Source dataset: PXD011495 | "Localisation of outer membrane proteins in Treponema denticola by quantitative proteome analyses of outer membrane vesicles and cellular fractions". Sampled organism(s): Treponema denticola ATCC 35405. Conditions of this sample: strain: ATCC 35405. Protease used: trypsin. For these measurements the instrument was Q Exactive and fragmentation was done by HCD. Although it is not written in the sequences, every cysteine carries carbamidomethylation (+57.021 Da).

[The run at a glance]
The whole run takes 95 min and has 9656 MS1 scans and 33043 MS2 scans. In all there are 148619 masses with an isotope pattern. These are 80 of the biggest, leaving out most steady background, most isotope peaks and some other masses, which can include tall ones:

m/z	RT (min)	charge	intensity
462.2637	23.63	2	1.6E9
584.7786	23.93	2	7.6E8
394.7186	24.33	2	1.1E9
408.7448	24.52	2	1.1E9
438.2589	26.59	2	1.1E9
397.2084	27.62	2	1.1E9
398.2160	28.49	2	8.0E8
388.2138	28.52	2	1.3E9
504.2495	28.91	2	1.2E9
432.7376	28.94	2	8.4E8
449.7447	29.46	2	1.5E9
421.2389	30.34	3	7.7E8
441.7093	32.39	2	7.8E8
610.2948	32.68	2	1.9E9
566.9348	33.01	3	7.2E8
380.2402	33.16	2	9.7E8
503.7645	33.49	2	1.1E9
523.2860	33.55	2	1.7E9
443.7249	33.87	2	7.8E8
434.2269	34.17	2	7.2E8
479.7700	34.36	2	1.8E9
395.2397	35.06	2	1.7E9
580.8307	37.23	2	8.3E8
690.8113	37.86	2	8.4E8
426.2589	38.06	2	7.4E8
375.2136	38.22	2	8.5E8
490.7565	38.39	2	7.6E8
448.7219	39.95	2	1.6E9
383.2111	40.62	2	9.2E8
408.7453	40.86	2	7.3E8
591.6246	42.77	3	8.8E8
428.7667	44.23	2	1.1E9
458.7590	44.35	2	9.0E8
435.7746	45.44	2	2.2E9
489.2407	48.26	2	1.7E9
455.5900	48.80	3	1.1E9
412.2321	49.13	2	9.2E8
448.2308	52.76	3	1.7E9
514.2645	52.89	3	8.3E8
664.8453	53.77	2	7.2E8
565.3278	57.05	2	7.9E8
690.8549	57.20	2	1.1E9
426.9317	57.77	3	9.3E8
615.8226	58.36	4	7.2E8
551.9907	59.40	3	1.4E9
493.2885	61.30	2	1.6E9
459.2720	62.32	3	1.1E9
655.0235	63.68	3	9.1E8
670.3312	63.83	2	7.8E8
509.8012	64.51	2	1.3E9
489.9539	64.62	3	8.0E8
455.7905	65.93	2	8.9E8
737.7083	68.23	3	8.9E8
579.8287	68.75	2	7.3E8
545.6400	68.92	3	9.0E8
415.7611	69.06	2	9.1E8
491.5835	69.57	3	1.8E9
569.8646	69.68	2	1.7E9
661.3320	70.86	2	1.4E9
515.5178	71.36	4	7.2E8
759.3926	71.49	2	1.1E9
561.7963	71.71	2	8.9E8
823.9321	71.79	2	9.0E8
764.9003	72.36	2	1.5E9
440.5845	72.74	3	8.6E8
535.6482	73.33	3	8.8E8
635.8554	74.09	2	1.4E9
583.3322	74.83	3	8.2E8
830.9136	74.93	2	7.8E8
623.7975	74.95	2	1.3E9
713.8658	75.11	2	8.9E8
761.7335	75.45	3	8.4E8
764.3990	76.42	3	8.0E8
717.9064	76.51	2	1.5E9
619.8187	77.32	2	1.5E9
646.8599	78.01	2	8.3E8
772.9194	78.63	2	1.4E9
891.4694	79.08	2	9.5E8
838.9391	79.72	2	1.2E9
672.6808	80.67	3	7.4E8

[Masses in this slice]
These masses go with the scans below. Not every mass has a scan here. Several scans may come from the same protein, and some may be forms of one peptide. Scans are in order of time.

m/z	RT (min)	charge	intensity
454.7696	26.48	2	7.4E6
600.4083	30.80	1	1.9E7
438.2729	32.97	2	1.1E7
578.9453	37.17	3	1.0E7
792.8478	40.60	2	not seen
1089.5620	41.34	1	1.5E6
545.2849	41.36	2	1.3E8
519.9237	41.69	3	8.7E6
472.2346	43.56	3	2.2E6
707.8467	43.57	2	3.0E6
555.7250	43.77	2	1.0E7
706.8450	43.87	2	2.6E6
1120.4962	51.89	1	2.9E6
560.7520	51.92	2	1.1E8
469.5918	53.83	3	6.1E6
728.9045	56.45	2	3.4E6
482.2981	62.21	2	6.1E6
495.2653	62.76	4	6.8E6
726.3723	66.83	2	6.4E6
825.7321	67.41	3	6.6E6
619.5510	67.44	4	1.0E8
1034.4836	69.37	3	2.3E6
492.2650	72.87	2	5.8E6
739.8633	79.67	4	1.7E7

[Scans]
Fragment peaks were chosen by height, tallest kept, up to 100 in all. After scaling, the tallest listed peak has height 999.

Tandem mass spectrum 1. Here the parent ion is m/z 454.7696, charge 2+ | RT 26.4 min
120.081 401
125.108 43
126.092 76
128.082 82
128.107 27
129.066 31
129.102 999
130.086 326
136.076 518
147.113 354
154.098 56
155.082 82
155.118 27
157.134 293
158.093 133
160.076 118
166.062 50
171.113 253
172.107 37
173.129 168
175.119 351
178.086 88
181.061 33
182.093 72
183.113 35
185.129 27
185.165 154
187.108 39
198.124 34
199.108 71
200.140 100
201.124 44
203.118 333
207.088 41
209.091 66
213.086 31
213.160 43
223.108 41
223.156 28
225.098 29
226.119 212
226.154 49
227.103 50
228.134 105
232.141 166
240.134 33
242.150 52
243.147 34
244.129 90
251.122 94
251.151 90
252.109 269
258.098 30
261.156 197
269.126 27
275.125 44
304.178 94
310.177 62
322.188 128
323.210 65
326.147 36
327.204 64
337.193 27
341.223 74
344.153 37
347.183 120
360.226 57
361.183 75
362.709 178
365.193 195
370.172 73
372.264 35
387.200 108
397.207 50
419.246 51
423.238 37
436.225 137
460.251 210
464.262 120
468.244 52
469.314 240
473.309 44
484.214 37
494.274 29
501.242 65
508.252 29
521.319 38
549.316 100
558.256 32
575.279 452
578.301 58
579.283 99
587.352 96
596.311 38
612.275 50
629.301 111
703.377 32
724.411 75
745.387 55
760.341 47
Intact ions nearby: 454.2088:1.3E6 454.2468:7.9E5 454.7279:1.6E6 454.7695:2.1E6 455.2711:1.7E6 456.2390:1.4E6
Fragment annotation: 129.102 is y1-H2O | 147.113 is y1 | 130.086 is y1-NH3 | 157.134 is a2 | 261.156 is y2 | 365.193 is int(IHN) | 362.709 is y6^2 | 322.188 is b3 | 464.262 is int(HNLV) | 549.316 is b5 | 587.352 is y5 | 304.178 is b3-H2O | 244.129 is y2-NH3 | 724.411 is y6 | 327.204 is int(NLV) | 360.226 is y3 | 473.309 is y4 | 521.319 is a5 | 243.147 is y2-H2O | 185.129 is b2
Possible peptides:
* AIHNLVNK (0.99)
Source protein: Beta-1,4-galactosyltransferase, putative (TDE_1430, Q73MS7)
Likely also present: FMQNPDR, charge 2, m/z 454.21; its peaks: 175.119 is y1 | 387.200 is y3 | 501.242 is y4 | 629.301 is y5 | 760.341 is y6

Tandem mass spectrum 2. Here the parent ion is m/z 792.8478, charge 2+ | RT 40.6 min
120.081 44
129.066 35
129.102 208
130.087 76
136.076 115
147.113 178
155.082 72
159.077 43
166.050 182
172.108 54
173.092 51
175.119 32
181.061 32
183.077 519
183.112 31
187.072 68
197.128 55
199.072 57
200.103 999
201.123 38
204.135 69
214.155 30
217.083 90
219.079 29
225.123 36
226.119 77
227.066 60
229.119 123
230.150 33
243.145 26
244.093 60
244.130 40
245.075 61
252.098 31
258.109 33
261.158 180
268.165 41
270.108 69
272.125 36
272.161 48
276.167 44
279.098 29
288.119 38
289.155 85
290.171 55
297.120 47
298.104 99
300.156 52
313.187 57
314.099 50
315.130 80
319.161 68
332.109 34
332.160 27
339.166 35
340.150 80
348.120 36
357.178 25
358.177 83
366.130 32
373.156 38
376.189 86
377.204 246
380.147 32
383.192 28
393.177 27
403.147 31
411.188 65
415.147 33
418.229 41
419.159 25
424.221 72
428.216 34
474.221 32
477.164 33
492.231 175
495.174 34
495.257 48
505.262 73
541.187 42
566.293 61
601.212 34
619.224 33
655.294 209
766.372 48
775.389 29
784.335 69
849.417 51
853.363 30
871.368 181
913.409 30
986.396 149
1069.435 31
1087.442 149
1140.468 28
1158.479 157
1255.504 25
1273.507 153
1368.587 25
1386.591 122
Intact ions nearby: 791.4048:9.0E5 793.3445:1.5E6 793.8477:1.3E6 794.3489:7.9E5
Fragment annotation: 129.102 is y1-H2O | 261.158 is y2 | 147.113 is y1 | 136.076 is imm(Y) | 298.104 is b3-H2O | 217.083 is a2 | 130.087 is y1-NH3 | 424.221 is y3 | 784.335 is parent-NH3^2 | 245.075 is b2 | 566.293 is y5 | 227.066 is b2-H2O | 766.372 is y7 | 495.257 is y4 | 541.187 is b5-H2O | 244.130 is y2-NH3 | 288.119 is a3 | 913.409 is y8 | 243.145 is y2-H2O
Possible peptides:
* EDAQDIM(+15.99)AEAAYNK (0.99)
Source protein: DUF1490 domain-containing protein (TDE_0472, Q73QH1)

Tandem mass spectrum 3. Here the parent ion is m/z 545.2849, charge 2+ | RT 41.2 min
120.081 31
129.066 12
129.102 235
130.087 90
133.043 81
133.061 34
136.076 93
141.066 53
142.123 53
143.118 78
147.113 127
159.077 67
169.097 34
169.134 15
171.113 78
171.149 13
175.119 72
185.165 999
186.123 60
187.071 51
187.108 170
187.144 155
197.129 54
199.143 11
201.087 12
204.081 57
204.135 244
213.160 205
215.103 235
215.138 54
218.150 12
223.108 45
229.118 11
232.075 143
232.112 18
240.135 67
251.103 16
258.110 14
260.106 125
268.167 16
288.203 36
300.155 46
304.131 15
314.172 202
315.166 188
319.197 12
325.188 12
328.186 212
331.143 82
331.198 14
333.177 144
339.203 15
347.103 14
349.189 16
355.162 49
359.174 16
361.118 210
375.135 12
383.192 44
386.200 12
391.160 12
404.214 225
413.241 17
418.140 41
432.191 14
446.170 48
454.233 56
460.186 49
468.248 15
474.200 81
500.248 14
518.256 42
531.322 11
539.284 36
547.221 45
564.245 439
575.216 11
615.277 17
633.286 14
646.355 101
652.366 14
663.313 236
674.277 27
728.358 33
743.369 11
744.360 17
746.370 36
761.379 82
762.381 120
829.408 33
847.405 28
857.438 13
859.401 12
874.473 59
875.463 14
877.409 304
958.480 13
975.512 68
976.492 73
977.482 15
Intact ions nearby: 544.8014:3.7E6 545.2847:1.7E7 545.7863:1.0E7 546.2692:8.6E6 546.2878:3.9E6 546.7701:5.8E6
Fragment annotation: 185.165 is a2 | 564.245 is y5 | 877.409 is y8 | 204.135 is y2 | 663.313 is y6 | 215.103 is int(VD) | 129.102 is y1-H2O | 404.214 is y4 | 328.186 is b3 | 361.118 is int(CAE) | 213.160 is b2 | 314.172 is int(VDV) | 315.166 is y3-H2O | 187.108 is y2-NH3 | 333.177 is y3 | 232.075 is int(CA) | 147.113 is y1 | 260.106 is int(VC) | 762.381 is y7 | 130.087 is y1-NH3 | 331.143 is int(VCA) | 133.043 is imm(C(cam)) | 474.200 is int(DVVC) | 159.077 is int(EG-CO) | 186.123 is y2-H2O | 204.081 is int(CA-CO) | 187.071 is int(EG) | 460.186 is int(VCAE) | 547.221 is y5-NH3 | 418.140 is int(CAEG) | 232.112 is int(VC-CO) | 413.241 is int(VDVV) | 359.174 is int(VVC) | 258.110 is int(AEG) | 171.149 is int(VV-CO) | 201.087 is int(AE) | 859.401 is y8-H2O | 386.200 is y4-H2O | 199.143 is int(VV)
Possible peptides:
* IVDVVCAEGK (0.99)
Source protein: methylaspartate ammonia-lyase (TDE_2235, Q73KI3)

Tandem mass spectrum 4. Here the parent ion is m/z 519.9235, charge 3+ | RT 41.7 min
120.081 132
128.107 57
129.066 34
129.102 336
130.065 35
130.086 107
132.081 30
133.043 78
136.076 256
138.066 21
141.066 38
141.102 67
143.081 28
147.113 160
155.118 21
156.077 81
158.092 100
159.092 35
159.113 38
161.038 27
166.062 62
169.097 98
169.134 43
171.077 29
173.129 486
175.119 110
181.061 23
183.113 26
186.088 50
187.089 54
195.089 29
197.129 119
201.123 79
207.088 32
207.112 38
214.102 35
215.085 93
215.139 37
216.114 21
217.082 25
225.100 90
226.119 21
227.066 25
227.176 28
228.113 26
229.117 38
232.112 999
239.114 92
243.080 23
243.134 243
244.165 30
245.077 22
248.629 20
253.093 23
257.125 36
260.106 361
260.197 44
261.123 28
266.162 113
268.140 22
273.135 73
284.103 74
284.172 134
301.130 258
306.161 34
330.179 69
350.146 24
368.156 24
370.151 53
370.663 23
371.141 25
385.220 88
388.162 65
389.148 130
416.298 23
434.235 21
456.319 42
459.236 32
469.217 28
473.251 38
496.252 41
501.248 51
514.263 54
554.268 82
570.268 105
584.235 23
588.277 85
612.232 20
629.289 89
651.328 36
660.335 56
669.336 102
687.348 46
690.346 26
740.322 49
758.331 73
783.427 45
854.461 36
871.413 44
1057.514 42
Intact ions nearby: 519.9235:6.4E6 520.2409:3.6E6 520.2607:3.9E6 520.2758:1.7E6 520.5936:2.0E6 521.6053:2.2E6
Fragment annotation: 173.129 is a2 | 129.102 is y1-H2O | 136.076 is imm(Y) | 147.113 is y1 | 284.172 is y2 | 266.162 is y2-H2O | 130.086 is y1-NH3 | 570.268 is b5-H2O | 669.336 is b6-H2O | 629.289 is y5 | 385.220 is y3 | 588.277 is b5 | 201.123 is b2 | 758.331 is y6 | 388.162 is int(YHS) | 514.263 is y4 | 370.151 is int(YHS-H2O) | 501.248 is b4 | 740.322 is y6-H2O | 687.348 is b6 | 871.413 is y7 | 1057.514 is y9 | 496.252 is y4-H2O | 473.251 is a4 | 183.113 is b2-H2O | 350.146 is int(ETH-H2O) | 368.156 is int(ETH) | 370.663 is y6-H2O^2 | 248.629 is y4-H2O^2
Possible peptides:
* SLYHSVLEDETHK (0.99)
Source protein: Beta-1,4-galactosyltransferase, putative (TDE_1430, Q73MS7)

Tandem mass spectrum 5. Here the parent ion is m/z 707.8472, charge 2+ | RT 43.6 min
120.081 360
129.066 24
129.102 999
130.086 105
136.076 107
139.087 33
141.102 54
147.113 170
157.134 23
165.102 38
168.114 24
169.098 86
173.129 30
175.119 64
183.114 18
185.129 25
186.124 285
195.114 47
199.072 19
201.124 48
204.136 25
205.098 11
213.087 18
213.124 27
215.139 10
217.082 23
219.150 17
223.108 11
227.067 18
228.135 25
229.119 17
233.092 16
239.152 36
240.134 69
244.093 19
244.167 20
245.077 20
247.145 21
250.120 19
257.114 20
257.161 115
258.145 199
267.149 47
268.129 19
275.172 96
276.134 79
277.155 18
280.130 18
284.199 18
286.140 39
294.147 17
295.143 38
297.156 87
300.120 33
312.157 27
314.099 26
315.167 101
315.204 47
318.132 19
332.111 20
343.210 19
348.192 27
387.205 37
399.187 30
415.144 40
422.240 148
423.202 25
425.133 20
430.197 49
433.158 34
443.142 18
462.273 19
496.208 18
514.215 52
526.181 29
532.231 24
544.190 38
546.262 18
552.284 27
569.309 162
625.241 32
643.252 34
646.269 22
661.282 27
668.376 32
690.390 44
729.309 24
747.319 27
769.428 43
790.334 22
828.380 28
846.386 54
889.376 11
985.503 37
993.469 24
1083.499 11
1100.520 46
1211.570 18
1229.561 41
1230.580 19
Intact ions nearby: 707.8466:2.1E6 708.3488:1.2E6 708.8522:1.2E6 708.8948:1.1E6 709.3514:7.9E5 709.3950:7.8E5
Fragment annotation: 129.102 is y1-H2O | 120.081 is imm(F) | 186.124 is b2 | 258.145 is y2-NH3 | 147.113 is y1 | 569.309 is y4 | 422.240 is y3 | 257.161 is y2-H2O | 130.086 is y1-NH3 | 315.167 is b3 | 275.172 is y2 | 297.156 is b3-H2O | 169.098 is b2-NH3 | 276.134 is int(FQ) | 846.386 is b8 | 430.197 is b4 | 201.124 is int(TV) | 267.149 is int(FF-CO) | 1100.520 is y9 | 769.428 is y6 | 1229.561 is y10 | 295.143 is int(FF) | 985.503 is y8 | 433.158 is int(DSET) | 300.120 is int(SET-H2O) | 668.376 is y5 | 173.129 is int(TV-CO) | 828.380 is b8-H2O | 348.192 is int(TVF) | 552.284 is y4-NH3 | 747.319 is b7 | 314.099 is int(EDS-H2O) | 423.202 is int(FFQ) | 729.309 is b7-H2O | 168.114 is b2-H2O | 217.082 is int(SE) | 646.269 is b6 | 247.145 is int(VF) | 332.111 is int(EDS) | 245.077 is int(ED) | 318.132 is int(SET) | 199.072 is int(SE-H2O) | 227.067 is int(ED-H2O) | 183.114 is int(TV-H2O) | 1211.570 is y10-H2O | 219.150 is int(VF-CO) | 1083.499 is y9-NH3
Possible peptides:
* GKEDSETVFFQK (0.99)
Source protein: HD/PDEase domain-containing protein (TDE_1407, Q73MV0)

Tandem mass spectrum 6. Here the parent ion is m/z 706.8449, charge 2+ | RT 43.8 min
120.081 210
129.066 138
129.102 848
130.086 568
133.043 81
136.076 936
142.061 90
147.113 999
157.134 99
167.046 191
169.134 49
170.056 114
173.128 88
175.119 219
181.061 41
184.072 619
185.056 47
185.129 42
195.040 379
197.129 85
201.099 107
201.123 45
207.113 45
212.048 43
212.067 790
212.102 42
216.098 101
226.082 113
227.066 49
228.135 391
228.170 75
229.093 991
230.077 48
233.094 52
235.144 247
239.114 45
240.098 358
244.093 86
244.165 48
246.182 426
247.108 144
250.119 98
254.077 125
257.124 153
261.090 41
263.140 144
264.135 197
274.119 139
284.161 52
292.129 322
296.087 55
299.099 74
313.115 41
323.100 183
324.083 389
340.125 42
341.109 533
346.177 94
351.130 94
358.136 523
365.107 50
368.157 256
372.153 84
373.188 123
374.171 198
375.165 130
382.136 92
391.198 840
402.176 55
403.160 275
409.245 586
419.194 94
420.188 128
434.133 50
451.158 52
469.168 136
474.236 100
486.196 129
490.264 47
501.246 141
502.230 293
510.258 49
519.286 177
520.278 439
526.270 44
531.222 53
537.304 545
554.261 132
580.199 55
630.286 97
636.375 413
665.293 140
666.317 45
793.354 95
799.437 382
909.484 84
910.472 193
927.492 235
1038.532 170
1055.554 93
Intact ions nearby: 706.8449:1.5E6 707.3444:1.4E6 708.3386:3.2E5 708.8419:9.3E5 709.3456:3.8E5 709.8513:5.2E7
Fragment annotation: 147.113 is y1 | 229.093 is b2 | 136.076 is imm(Y) | 129.102 is y1-H2O | 391.198 is int(QYV) | 212.067 is b2-NH3 | 409.245 is y3 | 130.086 is y1-NH3 | 537.304 is y4 | 341.109 is b3-NH3 | 358.136 is b3 | 520.278 is y4-NH3 | 246.182 is y2 | 636.375 is y5 | 228.135 is int(VQ) | 799.437 is y6 | 292.129 is int(QY) | 235.144 is int(YV-CO) | 927.492 is y7 | 264.135 is int(QY-CO) | 910.472 is y7-NH3 | 1038.532 is y8-NH3 | 257.124 is int(QQ) | 263.140 is int(YV) | 469.168 is b4-NH3 | 554.261 is int(YVQY) | 486.196 is b4 | 420.188 is int(QQY) | 226.082 is int(NE-H2O) | 201.099 is a2 | 216.098 is int(NE-CO) | 1055.554 is y8 | 244.093 is int(NE) | 372.153 is int(NEQ) | 228.170 is y2-H2O | 490.264 is int(VQYV) | 340.125 is b3-H2O
Possible peptides:
* NNEQQYVQYVK (0.99)
Source protein: Beta-1,4-galactosyltransferase, putative (TDE_1430, Q73MS7)

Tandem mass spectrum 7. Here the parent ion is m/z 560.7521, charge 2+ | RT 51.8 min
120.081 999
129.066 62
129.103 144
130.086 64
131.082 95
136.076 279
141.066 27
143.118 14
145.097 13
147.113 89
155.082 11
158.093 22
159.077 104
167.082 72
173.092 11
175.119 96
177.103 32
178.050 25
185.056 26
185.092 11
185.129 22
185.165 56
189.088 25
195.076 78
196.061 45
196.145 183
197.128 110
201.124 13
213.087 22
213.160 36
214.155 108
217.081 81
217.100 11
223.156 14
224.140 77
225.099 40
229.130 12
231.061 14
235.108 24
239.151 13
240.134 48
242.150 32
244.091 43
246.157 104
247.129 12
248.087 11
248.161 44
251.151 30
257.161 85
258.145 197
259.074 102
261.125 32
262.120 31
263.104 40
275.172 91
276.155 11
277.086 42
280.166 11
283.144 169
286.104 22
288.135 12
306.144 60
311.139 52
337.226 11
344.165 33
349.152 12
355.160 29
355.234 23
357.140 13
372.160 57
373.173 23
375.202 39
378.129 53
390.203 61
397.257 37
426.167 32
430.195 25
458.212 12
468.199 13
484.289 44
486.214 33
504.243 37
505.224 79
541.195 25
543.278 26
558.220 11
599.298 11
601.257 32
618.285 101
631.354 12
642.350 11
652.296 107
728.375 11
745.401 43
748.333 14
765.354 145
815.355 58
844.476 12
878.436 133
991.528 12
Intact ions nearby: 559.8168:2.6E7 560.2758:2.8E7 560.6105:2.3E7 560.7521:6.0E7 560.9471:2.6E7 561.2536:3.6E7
Fragment annotation: 120.081 is imm(F) | 136.076 is imm(Y) | 258.145 is y2-NH3 | 129.103 is y1-H2O | 652.296 is y5 | 159.077 is b2 | 131.082 is a2 | 275.172 is y2 | 147.113 is y1 | 257.161 is y2-H2O | 505.224 is y4 | 130.086 is y1-NH3 | 390.203 is y3 | 306.144 is b3 | 815.355 is y6 | 378.129 is int(FDD) | 426.167 is int(YFD) | 141.066 is b2-H2O | 541.195 is int(YFDD) | 373.173 is y3-NH3 | 288.135 is b3-H2O
Possible peptides:
* TGFYFDDQK (0.99)
Source protein: methylaspartate ammonia-lyase (TDE_2235, Q73KI3)
Likely also present: QLLFNEEAR, charge 2, m/z 560.29; its peaks: 175.119 is y1 | 242.150 is b2 | 246.157 is y2 | 355.234 is b3 | 375.202 is y3 | 504.243 is y4 | 618.285 is y5 | 765.354 is y6 | 878.436 is y7 | 991.528 is y8

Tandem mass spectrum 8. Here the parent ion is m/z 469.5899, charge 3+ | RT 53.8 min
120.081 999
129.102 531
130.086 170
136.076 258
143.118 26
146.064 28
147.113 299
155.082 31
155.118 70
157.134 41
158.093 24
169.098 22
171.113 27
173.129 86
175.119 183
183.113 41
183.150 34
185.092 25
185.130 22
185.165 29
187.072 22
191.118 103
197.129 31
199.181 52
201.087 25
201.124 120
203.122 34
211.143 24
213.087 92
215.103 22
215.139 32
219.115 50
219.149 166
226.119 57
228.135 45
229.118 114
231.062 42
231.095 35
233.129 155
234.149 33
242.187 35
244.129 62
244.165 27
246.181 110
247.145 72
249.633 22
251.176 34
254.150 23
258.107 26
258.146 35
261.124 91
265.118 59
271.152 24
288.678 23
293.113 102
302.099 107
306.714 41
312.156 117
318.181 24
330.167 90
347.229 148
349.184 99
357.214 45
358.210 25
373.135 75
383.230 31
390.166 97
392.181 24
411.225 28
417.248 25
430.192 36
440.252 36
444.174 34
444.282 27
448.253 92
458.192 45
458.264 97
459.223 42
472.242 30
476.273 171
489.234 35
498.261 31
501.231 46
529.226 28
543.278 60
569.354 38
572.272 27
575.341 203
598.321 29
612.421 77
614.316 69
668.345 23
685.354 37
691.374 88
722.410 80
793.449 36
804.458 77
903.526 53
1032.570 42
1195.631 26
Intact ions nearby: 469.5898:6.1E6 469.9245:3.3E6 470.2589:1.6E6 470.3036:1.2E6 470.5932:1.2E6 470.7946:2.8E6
Fragment annotation: 120.081 is imm(F) | 129.102 is y1-H2O | 147.113 is y1 | 575.341 is y5 | 476.273 is y4 | 130.086 is y1-NH3 | 347.229 is y3 | 312.156 is int(VET-H2O) | 246.181 is y2 | 302.099 is int(DDA) | 458.264 is y4-H2O | 330.167 is int(VET) | 722.410 is y6 | 373.135 is int(DDAA) | 614.316 is b6 | 543.278 is b5 | 357.214 is b3 | 685.354 is b7 | 793.449 is y7 | 430.192 is int(KDDA) | 242.187 is b2 | 472.242 is b4 | 258.107 is int(DAA) | 318.181 is int(AFV)
Possible peptides:
* LKDDAAAFVETVK (0.99)
Source protein: DUF1490 domain-containing protein (TDE_0472, Q73QH1)

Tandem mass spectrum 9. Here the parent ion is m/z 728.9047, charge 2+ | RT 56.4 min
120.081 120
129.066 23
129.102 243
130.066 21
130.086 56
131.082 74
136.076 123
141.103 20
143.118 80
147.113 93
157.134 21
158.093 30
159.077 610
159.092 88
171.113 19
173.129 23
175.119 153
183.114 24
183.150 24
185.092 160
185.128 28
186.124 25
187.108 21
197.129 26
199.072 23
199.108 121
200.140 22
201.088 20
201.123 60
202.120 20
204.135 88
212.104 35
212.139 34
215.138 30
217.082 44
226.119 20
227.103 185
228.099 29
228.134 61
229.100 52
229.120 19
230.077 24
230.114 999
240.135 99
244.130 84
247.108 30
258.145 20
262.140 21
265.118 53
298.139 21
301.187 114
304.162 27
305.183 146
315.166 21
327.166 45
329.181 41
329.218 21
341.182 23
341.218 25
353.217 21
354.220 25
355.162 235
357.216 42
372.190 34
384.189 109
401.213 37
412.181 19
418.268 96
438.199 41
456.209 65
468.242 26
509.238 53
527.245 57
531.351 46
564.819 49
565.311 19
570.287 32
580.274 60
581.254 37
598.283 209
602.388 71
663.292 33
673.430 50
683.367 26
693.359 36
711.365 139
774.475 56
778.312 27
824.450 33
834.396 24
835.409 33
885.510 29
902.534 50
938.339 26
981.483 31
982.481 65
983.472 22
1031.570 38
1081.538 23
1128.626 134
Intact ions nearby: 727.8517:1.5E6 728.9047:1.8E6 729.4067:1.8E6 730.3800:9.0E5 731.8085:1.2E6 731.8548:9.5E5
Fragment annotation: 230.114 is b3 | 159.077 is b2 | 129.102 is y1-H2O | 355.162 is int(PEQ) | 598.283 is int(PEQTAA) | 305.183 is y3 | 1128.626 is y11 | 301.187 is a4 | 418.268 is y4 | 147.113 is y1 | 204.135 is y2 | 244.130 is int(TAA) | 131.082 is a2 | 602.388 is y6 | 456.209 is int(PEQT) | 228.134 is int(GAV) | 527.245 is int(PEQTA) | 774.475 is y8 | 130.086 is y1-NH3 | 673.430 is y7 | 902.534 is y9 | 564.819 is y11^2 | 531.351 is y5 | 357.216 is int(TAAI) | 329.181 is b4 | 1031.570 is y10 | 212.104 is b3-H2O | 372.190 is int(QTAA) | 885.510 is y9-NH3 | 186.124 is y2-H2O | 187.108 is y2-NH3 | 226.119 is int(TAA-H2O) | 202.120 is a3
Possible peptides:
* TGAVPEQTAAIITGK (0.99)
Source protein: HD/PDEase domain-containing protein (TDE_1407, Q73MV0)

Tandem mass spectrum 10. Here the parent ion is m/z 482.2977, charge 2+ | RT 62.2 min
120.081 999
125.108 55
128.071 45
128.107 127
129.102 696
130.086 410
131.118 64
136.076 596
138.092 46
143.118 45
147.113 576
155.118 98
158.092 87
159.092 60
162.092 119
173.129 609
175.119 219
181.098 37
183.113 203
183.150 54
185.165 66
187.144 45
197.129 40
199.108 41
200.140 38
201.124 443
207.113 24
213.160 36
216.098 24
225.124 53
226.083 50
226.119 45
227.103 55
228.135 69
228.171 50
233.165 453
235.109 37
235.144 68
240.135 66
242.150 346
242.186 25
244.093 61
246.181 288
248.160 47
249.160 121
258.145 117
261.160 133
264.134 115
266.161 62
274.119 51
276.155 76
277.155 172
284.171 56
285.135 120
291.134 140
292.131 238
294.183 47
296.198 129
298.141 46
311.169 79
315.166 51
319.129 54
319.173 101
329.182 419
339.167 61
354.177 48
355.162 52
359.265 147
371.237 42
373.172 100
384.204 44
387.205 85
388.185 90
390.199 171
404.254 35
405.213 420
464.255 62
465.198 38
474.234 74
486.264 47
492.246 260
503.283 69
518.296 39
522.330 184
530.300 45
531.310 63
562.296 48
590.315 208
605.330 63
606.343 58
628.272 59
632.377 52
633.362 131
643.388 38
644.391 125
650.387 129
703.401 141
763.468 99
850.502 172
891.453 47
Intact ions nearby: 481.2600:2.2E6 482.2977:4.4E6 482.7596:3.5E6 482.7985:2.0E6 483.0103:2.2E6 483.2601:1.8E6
Fragment annotation: 129.102 is y1-H2O | 173.129 is a2 | 136.076 is imm(Y) | 147.113 is y1 | 201.124 is b2 | 405.213 is int(IQY) | 329.182 is int(SIQ) | 130.086 is y1-NH3 | 246.181 is y2 | 492.246 is int(SIQY) | 183.113 is b2-H2O | 522.330 is y4 | 850.502 is y7 | 359.265 is y3 | 633.362 is y5-NH3 | 650.387 is y5 | 296.198 is b3-H2O | 763.468 is y6 | 311.169 is int(SIQ-H2O) | 605.330 is b5 | 228.171 is y2-H2O | 518.296 is int(IQYI)
Possible peptides:
* LSIQYIVK (0.99)
Source protein: Beta-1,4-galactosyltransferase, putative (TDE_1430, Q73MS7)

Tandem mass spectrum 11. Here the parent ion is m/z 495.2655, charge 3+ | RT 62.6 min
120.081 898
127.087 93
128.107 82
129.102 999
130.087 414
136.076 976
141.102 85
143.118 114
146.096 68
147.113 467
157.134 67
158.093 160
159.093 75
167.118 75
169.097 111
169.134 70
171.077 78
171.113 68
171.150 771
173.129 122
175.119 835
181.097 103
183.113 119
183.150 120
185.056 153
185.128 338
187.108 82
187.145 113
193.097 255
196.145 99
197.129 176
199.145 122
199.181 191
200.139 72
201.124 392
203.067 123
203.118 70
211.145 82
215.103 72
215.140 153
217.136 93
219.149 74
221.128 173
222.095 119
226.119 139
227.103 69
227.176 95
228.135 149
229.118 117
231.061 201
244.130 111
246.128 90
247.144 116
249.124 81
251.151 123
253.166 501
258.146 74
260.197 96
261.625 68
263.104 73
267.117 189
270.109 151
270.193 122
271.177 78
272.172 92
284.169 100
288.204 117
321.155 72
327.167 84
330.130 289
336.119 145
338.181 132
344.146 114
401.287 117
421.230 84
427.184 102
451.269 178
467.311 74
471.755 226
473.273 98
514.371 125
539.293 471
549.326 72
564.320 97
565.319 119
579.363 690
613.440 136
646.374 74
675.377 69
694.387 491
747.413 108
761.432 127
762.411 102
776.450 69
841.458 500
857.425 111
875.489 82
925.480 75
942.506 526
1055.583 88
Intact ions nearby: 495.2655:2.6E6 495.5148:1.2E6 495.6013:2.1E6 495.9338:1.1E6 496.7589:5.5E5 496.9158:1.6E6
Fragment annotation: 136.076 is imm(Y) | 120.081 is imm(F) | 175.119 is y1 | 171.150 is a2 | 579.363 is y4 | 942.506 is y7 | 841.458 is y6 | 694.387 is y5 | 330.130 is int(VDD) | 471.755 is y7^2 | 451.269 is y3 | 158.093 is y1-NH3 | 338.181 is y2 | 199.145 is b2 | 344.146 is int(DDL) | 1055.583 is y8 | 421.230 is y6^2 | 925.480 is y7-NH3 | 321.155 is y2-NH3
Possible peptides:
* VVDDLTFDKIYR (0.99)
Source protein: Uncharacterized protein (TDE_1836, Q73LM6)

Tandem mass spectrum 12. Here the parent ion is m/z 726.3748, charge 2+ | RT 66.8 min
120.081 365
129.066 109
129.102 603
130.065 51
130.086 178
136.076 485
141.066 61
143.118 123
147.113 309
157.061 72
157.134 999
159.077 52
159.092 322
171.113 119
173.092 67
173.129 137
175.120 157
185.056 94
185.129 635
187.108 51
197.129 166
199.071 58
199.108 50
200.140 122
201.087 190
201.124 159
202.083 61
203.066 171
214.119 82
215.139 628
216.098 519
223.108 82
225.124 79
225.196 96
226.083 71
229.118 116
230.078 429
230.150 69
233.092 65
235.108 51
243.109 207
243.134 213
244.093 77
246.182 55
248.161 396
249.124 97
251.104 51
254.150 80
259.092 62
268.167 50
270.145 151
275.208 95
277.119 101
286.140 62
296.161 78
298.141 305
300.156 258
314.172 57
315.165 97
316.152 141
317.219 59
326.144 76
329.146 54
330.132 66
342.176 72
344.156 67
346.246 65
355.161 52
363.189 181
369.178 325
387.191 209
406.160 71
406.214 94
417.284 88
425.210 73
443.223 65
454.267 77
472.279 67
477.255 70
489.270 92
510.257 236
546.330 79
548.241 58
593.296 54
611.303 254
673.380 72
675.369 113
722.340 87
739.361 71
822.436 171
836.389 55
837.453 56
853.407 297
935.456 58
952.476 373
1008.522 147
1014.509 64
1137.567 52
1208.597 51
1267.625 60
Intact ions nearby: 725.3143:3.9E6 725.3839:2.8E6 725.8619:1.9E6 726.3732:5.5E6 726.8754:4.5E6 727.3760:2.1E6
Fragment annotation: 157.134 is a2 | 185.129 is b2 | 129.102 is y1-H2O | 248.161 is y2 | 952.476 is y8 | 120.081 is imm(F) | 369.178 is b4-H2O | 147.113 is y1 | 298.141 is int(LDS-H2O) | 853.407 is y7 | 300.156 is b3 | 611.303 is y5 | 510.257 is y4 | 387.191 is b4 | 363.189 is y3 | 130.086 is y1-NH3 | 316.152 is int(LDS) | 722.340 is y6-NH3 | 326.144 is int(NQT-H2O) | 342.176 is int(VNQ) | 739.361 is y6 | 230.150 is y2-H2O | 344.156 is int(NQT) | 443.223 is int(VNQT) | 1267.625 is y11 | 935.456 is y8-NH3 | 593.296 is y5-H2O
Possible peptides:
* ALDSIVNQTFDTK (0.99)
Source protein: Beta-1,4-galactosyltransferase, putative (TDE_1430, Q73MS7)

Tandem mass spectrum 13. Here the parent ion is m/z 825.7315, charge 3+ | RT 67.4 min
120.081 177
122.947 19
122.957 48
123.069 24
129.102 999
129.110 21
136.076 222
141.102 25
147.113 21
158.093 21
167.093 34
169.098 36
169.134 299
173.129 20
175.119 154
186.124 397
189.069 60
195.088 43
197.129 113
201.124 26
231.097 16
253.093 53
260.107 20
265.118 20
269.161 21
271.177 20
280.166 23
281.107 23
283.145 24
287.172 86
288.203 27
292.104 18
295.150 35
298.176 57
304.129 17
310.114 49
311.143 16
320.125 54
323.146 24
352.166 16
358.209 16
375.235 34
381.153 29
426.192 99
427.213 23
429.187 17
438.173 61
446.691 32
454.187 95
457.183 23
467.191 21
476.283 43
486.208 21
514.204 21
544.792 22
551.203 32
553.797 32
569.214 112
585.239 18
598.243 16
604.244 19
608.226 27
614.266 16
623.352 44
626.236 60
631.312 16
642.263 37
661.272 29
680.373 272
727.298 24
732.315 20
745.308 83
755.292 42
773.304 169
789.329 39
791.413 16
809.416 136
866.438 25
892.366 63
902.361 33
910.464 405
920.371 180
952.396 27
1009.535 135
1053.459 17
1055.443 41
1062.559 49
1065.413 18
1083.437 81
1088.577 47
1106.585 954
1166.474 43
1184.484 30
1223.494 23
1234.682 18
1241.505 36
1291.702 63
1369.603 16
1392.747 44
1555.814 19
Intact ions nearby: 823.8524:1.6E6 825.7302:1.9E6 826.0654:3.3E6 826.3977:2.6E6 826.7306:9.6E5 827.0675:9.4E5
Fragment annotation: 1106.585 is y10 | 910.464 is y8 | 186.124 is int(GK) | 169.134 is int(PV-CO) | 680.373 is y6 | 136.076 is imm(Y) | 920.371 is b9 | 120.081 is imm(F) | 773.304 is b8 | 175.119 is y1 | 809.416 is y7 | 1009.535 is y9 | 197.129 is int(PV) | 569.214 is b6 | 426.192 is a5 | 454.187 is b5 | 287.172 is int(TGK) | 745.308 is a8 | 1083.437 is b10 | 1291.702 is y12 | 626.236 is b7 | 189.069 is b2 | 298.176 is int(PVT) | 320.125 is int(DGF) | 253.093 is int(HD) | 310.114 is int(GHD) | 1088.577 is y10-H2O | 623.352 is y5 | 1392.747 is y13 | 1166.474 is b11-H2O | 195.088 is int(GH) | 476.283 is y4 | 755.292 is b8-H2O | 1055.443 is a10 | 1241.505 is b12 | 167.093 is int(GH-CO) | 375.235 is y3 | 902.361 is b9-H2O | 553.797 is y10^2 | 551.203 is b6-H2O | 1184.484 is b11 | 381.153 is int(AGHD) | 608.226 is b7-H2O | 288.203 is y2 | 201.124 is int(VT) | 323.146 is int(GAGH) | 457.183 is int(HDGF) | 1223.494 is b12-H2O | 280.166 is int(PVT-H2O) | 544.792 is y10-H2O^2 | 467.191 is int(DGFF) | 158.093 is y1-NH3 | 269.161 is int(TGK-H2O) | 173.129 is int(VT-CO) | 260.107 is b3 | 271.177 is y2-NH3 | 265.118 is int(YT) | 1555.814 is y14 | 1234.682 is y11 | 352.166 is int(GFF) | 231.097 is int(TE) | 358.209 is y3-NH3 | 791.413 is y7-H2O | 631.312 is int(PVTEGF) | 1369.603 is b13 | 598.243 is a7
Possible peptides:
* MGAGHDGFFYTGKPVTEGFTSIR (0.99)
Source protein: methylaspartate ammonia-lyase (TDE_2235, Q73KI3)

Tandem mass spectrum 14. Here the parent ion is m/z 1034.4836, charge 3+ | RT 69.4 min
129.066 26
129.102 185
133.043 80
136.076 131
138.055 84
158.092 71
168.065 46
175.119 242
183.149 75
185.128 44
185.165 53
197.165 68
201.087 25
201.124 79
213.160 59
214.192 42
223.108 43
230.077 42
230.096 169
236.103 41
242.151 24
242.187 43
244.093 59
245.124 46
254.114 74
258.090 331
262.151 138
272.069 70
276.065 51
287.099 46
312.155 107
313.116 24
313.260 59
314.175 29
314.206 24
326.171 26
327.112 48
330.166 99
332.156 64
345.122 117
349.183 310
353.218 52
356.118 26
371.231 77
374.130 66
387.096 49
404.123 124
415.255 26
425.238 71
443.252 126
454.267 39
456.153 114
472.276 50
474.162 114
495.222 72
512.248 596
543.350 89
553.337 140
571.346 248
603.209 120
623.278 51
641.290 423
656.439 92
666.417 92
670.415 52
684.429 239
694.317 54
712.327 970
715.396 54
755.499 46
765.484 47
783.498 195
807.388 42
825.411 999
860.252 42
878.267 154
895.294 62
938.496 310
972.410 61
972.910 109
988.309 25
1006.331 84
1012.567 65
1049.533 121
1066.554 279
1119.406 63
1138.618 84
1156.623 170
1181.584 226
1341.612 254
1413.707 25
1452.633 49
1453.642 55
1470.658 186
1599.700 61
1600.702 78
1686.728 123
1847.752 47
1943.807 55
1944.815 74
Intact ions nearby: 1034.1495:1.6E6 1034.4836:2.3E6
Fragment annotation: 825.411 is y7 | 712.327 is y6 | 512.248 is y4 | 641.290 is y5 | 258.090 is int(PC) | 938.496 is y8 | 349.183 is y3 | 1066.554 is y9 | 1341.612 is y11 | 571.346 is b5 | 175.119 is y1 | 684.429 is b6 | 1181.584 is y10 | 783.498 is b7 | 1470.658 is y12 | 1156.623 is b11 | 230.096 is int(PC-CO) | 553.337 is b5-H2O | 262.151 is y2 | 136.076 is imm(Y) | 443.252 is int(IETV) | 404.123 is int(CDQ) | 1686.728 is y14 | 1049.533 is y9-NH3 | 603.209 is int(PCSEE) | 345.122 is int(SPC) | 474.162 is int(PCSE) | 972.910 is y16^2 iso1 | 312.155 is int(ETV-H2O) | 330.166 is int(ETV) | 656.439 is a6 | 666.417 is b6-H2O | 543.350 is a5 | 1138.618 is b11-H2O | 133.043 is imm(C(cam)) | 201.124 is int(TV) | 1600.702 is y13 iso1 | 371.231 is b3 | 1944.815 is y16 iso1 | 495.222 is y4-NH3 | 158.092 is y1-NH3 | 374.130 is int(NDGS) | 1012.567 is b9 | 332.156 is y3-NH3 | 1599.700 is y13 | 972.410 is y16^2 | 244.093 is int(DQ) | 213.160 is int(VI) | 1453.642 is y12-H2O iso1 | 1943.807 is y16 | 694.317 is y6-H2O | 185.165 is int(VI-CO) | 353.218 is b3-H2O | 276.065 is int(CD) | 623.278 is y5-H2O | 472.276 is b4 | 1452.633 is y12-H2O | 327.112 is int(SPC-H2O) | 765.484 is b7-H2O | 245.124 is y2-NH3 | 755.499 is a7 | 287.099 is int(NDG) | 185.128 is int(IA) | 242.187 is b2 | 230.077 is int(ND) | 214.192 is a2 | 454.267 is b4-H2O | 1413.707 is b13 | 201.087 is int(AE) | 242.151 is int(QI) | 314.206 is int(TVI)
Possible peptides:
* KIETVIVNDGSPCSEECDQIIAEYSSR selected as M+2 (0.99)
Source protein: Beta-1,4-galactosyltransferase, putative (TDE_1430, Q73MS7)

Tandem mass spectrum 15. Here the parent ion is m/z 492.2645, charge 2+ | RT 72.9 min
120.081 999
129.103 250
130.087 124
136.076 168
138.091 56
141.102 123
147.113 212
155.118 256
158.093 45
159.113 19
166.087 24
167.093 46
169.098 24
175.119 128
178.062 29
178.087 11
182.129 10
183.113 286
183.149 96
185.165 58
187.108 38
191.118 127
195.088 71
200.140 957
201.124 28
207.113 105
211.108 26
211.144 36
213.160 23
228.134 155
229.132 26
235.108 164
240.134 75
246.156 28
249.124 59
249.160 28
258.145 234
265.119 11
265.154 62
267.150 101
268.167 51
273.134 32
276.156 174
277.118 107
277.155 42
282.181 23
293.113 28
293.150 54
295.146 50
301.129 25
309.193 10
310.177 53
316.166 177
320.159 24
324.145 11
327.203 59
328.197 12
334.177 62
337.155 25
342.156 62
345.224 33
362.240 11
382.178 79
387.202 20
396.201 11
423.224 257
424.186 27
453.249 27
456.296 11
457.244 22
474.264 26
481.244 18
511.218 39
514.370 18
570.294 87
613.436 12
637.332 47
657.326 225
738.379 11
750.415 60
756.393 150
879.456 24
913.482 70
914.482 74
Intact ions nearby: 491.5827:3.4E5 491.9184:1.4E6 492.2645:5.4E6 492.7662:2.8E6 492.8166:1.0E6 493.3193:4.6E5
Fragment annotation: 120.081 is imm(F) | 200.140 is a2 | 423.224 is y3 | 129.103 is y1-H2O | 258.145 is y2-H2O | 657.326 is y5 | 147.113 is y1 | 316.166 is int(VSF-H2O) | 276.156 is y2 | 235.108 is int(SF) | 228.134 is b2 | 756.393 is y6 | 130.087 is y1-NH3 | 277.118 is int(FE) | 207.113 is int(SF-CO) | 267.150 is int(FF-CO) | 570.294 is y4 | 382.178 is int(SFF) | 334.177 is int(VSF) | 249.124 is int(FE-CO) | 327.203 is b3 | 185.165 is int(LV-CO) | 310.177 is b3-NH3 | 295.146 is int(FF) | 511.218 is int(SFFE) | 187.108 is int(VS) | 424.186 is int(FFE) | 211.108 is b2-NH3 | 169.098 is int(VS-H2O) | 320.159 is y5-H2O^2 | 213.160 is int(LV) | 159.113 is int(VS-CO) | 481.244 is int(VSFF) | 738.379 is y6-H2O | 309.193 is b3-H2O
Possible peptides:
* NLVSFFEK (0.99)
Source protein: Beta-1,4-galactosyltransferase, putative (TDE_1430, Q73MS7)
Likely also present: AFFGHYLYEVAR, charge 3, m/z 491.58; its peaks: 175.119 is y1 | 246.156 is y2 | 345.224 is y3 | 474.264 is y4 | 637.332 is y5 | 750.415 is y6 | 913.482 is y7

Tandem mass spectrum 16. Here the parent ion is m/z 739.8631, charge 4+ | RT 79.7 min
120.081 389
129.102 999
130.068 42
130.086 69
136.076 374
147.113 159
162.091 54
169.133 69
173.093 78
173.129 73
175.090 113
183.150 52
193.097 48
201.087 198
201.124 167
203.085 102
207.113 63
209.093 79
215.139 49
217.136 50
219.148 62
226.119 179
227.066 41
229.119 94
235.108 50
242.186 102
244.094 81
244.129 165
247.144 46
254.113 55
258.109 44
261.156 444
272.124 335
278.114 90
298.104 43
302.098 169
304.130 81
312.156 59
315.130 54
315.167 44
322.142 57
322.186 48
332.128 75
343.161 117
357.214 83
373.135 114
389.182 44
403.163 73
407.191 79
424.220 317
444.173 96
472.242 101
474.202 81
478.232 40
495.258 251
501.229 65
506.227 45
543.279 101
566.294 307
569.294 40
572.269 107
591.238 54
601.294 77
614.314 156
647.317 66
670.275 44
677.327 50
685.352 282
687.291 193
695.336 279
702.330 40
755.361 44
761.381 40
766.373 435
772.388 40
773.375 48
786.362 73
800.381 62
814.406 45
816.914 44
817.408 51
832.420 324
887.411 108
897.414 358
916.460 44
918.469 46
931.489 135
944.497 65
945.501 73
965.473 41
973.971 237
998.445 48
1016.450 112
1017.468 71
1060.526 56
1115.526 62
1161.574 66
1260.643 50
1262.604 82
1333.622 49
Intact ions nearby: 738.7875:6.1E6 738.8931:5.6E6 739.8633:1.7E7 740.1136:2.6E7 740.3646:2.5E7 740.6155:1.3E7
Relative to scan 8, this peptide measures about 1549.68 Da heavier. The peaks in common include scan 8's b2, b3, b4, b5, b6, b7 and y1.
Fragment annotation: 129.102 is y1-H2O | 261.156 is y2 | 766.373 is y7 | 120.081 is imm(F) | 136.076 is imm(Y) | 897.414 is y8 | 272.124 is int(AEA) | 832.420 is b8 | 424.220 is y3 | 566.294 is y5 | 685.352 is b7 | 695.336 is y6 | 495.258 is y4 | 973.971 is b18^2 | 201.087 is int(AE) | 302.098 is int(DDA) | 201.124 is int(TV) | 244.129 is y2-NH3 | 147.113 is y1 | 614.314 is b6 | 931.489 is b9 | 343.161 is int(AEAA) | 373.135 is int(DDAA) | 175.090 is int(MA-CO) | 242.186 is b2 | 203.085 is int(MA) | 543.279 is b5 | 472.242 is b4 | 444.173 is int(EDAQ) | 229.119 is int(VE) | 278.114 is int(YN) | 357.214 is b3 | 244.094 is int(QD) | 407.191 is y3-NH3 | 173.093 is int(AE-CO) | 332.128 is int(MAE) | 173.129 is int(TV-CO) | 403.163 is int(MAEA) | 130.086 is y1-NH3 | 1161.574 is b11 | 207.113 is int(AY-CO) | 219.148 is int(FV-CO) | 1060.526 is b10 | 254.113 is int(AEA-H2O) | 315.130 is int(DAQ) | 677.327 is y6-H2O | 235.108 is int(AY) | 1260.643 is b12 | 247.144 is int(FV) | 814.406 is b8-H2O | 916.460 is b17^2 | 258.109 is int(DAA) | 816.914 is b15^2 | 478.232 is y4-NH3
Possible peptides:
* LKDDAAAFVETVKEDAQDIMAEAAYNK (0.99)
Source protein: DUF1490 domain-containing protein (TDE_0472, Q73QH1)

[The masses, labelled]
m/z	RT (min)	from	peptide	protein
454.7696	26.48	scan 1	AIHNLVNK	Beta-1,4-galactosyltransferase, putative (Q73MS7)
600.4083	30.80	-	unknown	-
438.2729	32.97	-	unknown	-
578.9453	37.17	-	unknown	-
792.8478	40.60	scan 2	EDAQDIM(+15.99)AEAAYNK	DUF1490 domain-containing protein (Q73QH1)
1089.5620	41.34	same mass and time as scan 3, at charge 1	IVDVVCAEGK	methylaspartate ammonia-lyase (Q73KI3)
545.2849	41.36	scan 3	IVDVVCAEGK	methylaspartate ammonia-lyase (Q73KI3)
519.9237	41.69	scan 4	SLYHSVLEDETHK	Beta-1,4-galactosyltransferase, putative (Q73MS7)
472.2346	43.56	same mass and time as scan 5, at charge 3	GKEDSETVFFQK	HD/PDEase domain-containing protein (Q73MV0)
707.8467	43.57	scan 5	GKEDSETVFFQK	HD/PDEase domain-containing protein (Q73MV0)
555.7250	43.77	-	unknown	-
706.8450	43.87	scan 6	NNEQQYVQYVK	Beta-1,4-galactosyltransferase, putative (Q73MS7)
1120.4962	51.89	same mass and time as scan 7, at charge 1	TGFYFDDQK	methylaspartate ammonia-lyase (Q73KI3)
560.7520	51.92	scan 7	TGFYFDDQK	methylaspartate ammonia-lyase (Q73KI3)
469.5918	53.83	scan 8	LKDDAAAFVETVK	DUF1490 domain-containing protein (Q73QH1)
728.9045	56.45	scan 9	TGAVPEQTAAIITGK	HD/PDEase domain-containing protein (Q73MV0)
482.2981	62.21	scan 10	LSIQYIVK	Beta-1,4-galactosyltransferase, putative (Q73MS7)
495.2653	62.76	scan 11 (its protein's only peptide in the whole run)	VVDDLTFDKIYR	Uncharacterized protein (Q73LM6) (rests on one peptide)
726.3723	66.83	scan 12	ALDSIVNQTFDTK	Beta-1,4-galactosyltransferase, putative (Q73MS7)
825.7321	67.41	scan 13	MGAGHDGFFYTGKPVTEGFTSIR	methylaspartate ammonia-lyase (Q73KI3)
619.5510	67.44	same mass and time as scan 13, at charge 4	MGAGHDGFFYTGKPVTEGFTSIR	methylaspartate ammonia-lyase (Q73KI3)
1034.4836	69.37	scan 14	KIETVIVNDGSPCSEECDQIIAEYSSR selected as M+2	Beta-1,4-galactosyltransferase, putative (Q73MS7)
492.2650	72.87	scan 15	NLVSFFEK	Beta-1,4-galactosyltransferase, putative (Q73MS7)
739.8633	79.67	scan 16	LKDDAAAFVETVKEDAQDIMAEAAYNK	DUF1490 domain-containing protein (Q73QH1)

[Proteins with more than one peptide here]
- Scans 1, 4, 6, 10, 12, 14 and 15: 7 peptides of Beta-1,4-galactosyltransferase, putative (TDE_1430, Q73MS7). These scans cover residues 22-69, 132-144, 154-161 and 240-258 of its 333 residues.
- Scans 2, 8 and 16: 3 peptides of DUF1490 domain-containing protein (TDE_0472, Q73QH1). These scans cover residues 40-66 of its 72 residues.
- Scans 3, 7 and 13: 3 peptides of methylaspartate ammonia-lyase (TDE_2235, Q73KI3). These scans cover residues 3-21 and 25-47 of its 412 residues.
- Scans 5 and 9: 2 peptides of HD/PDEase domain-containing protein (TDE_1407, Q73MV0). These scans cover residues 138-164 of its 412 residues.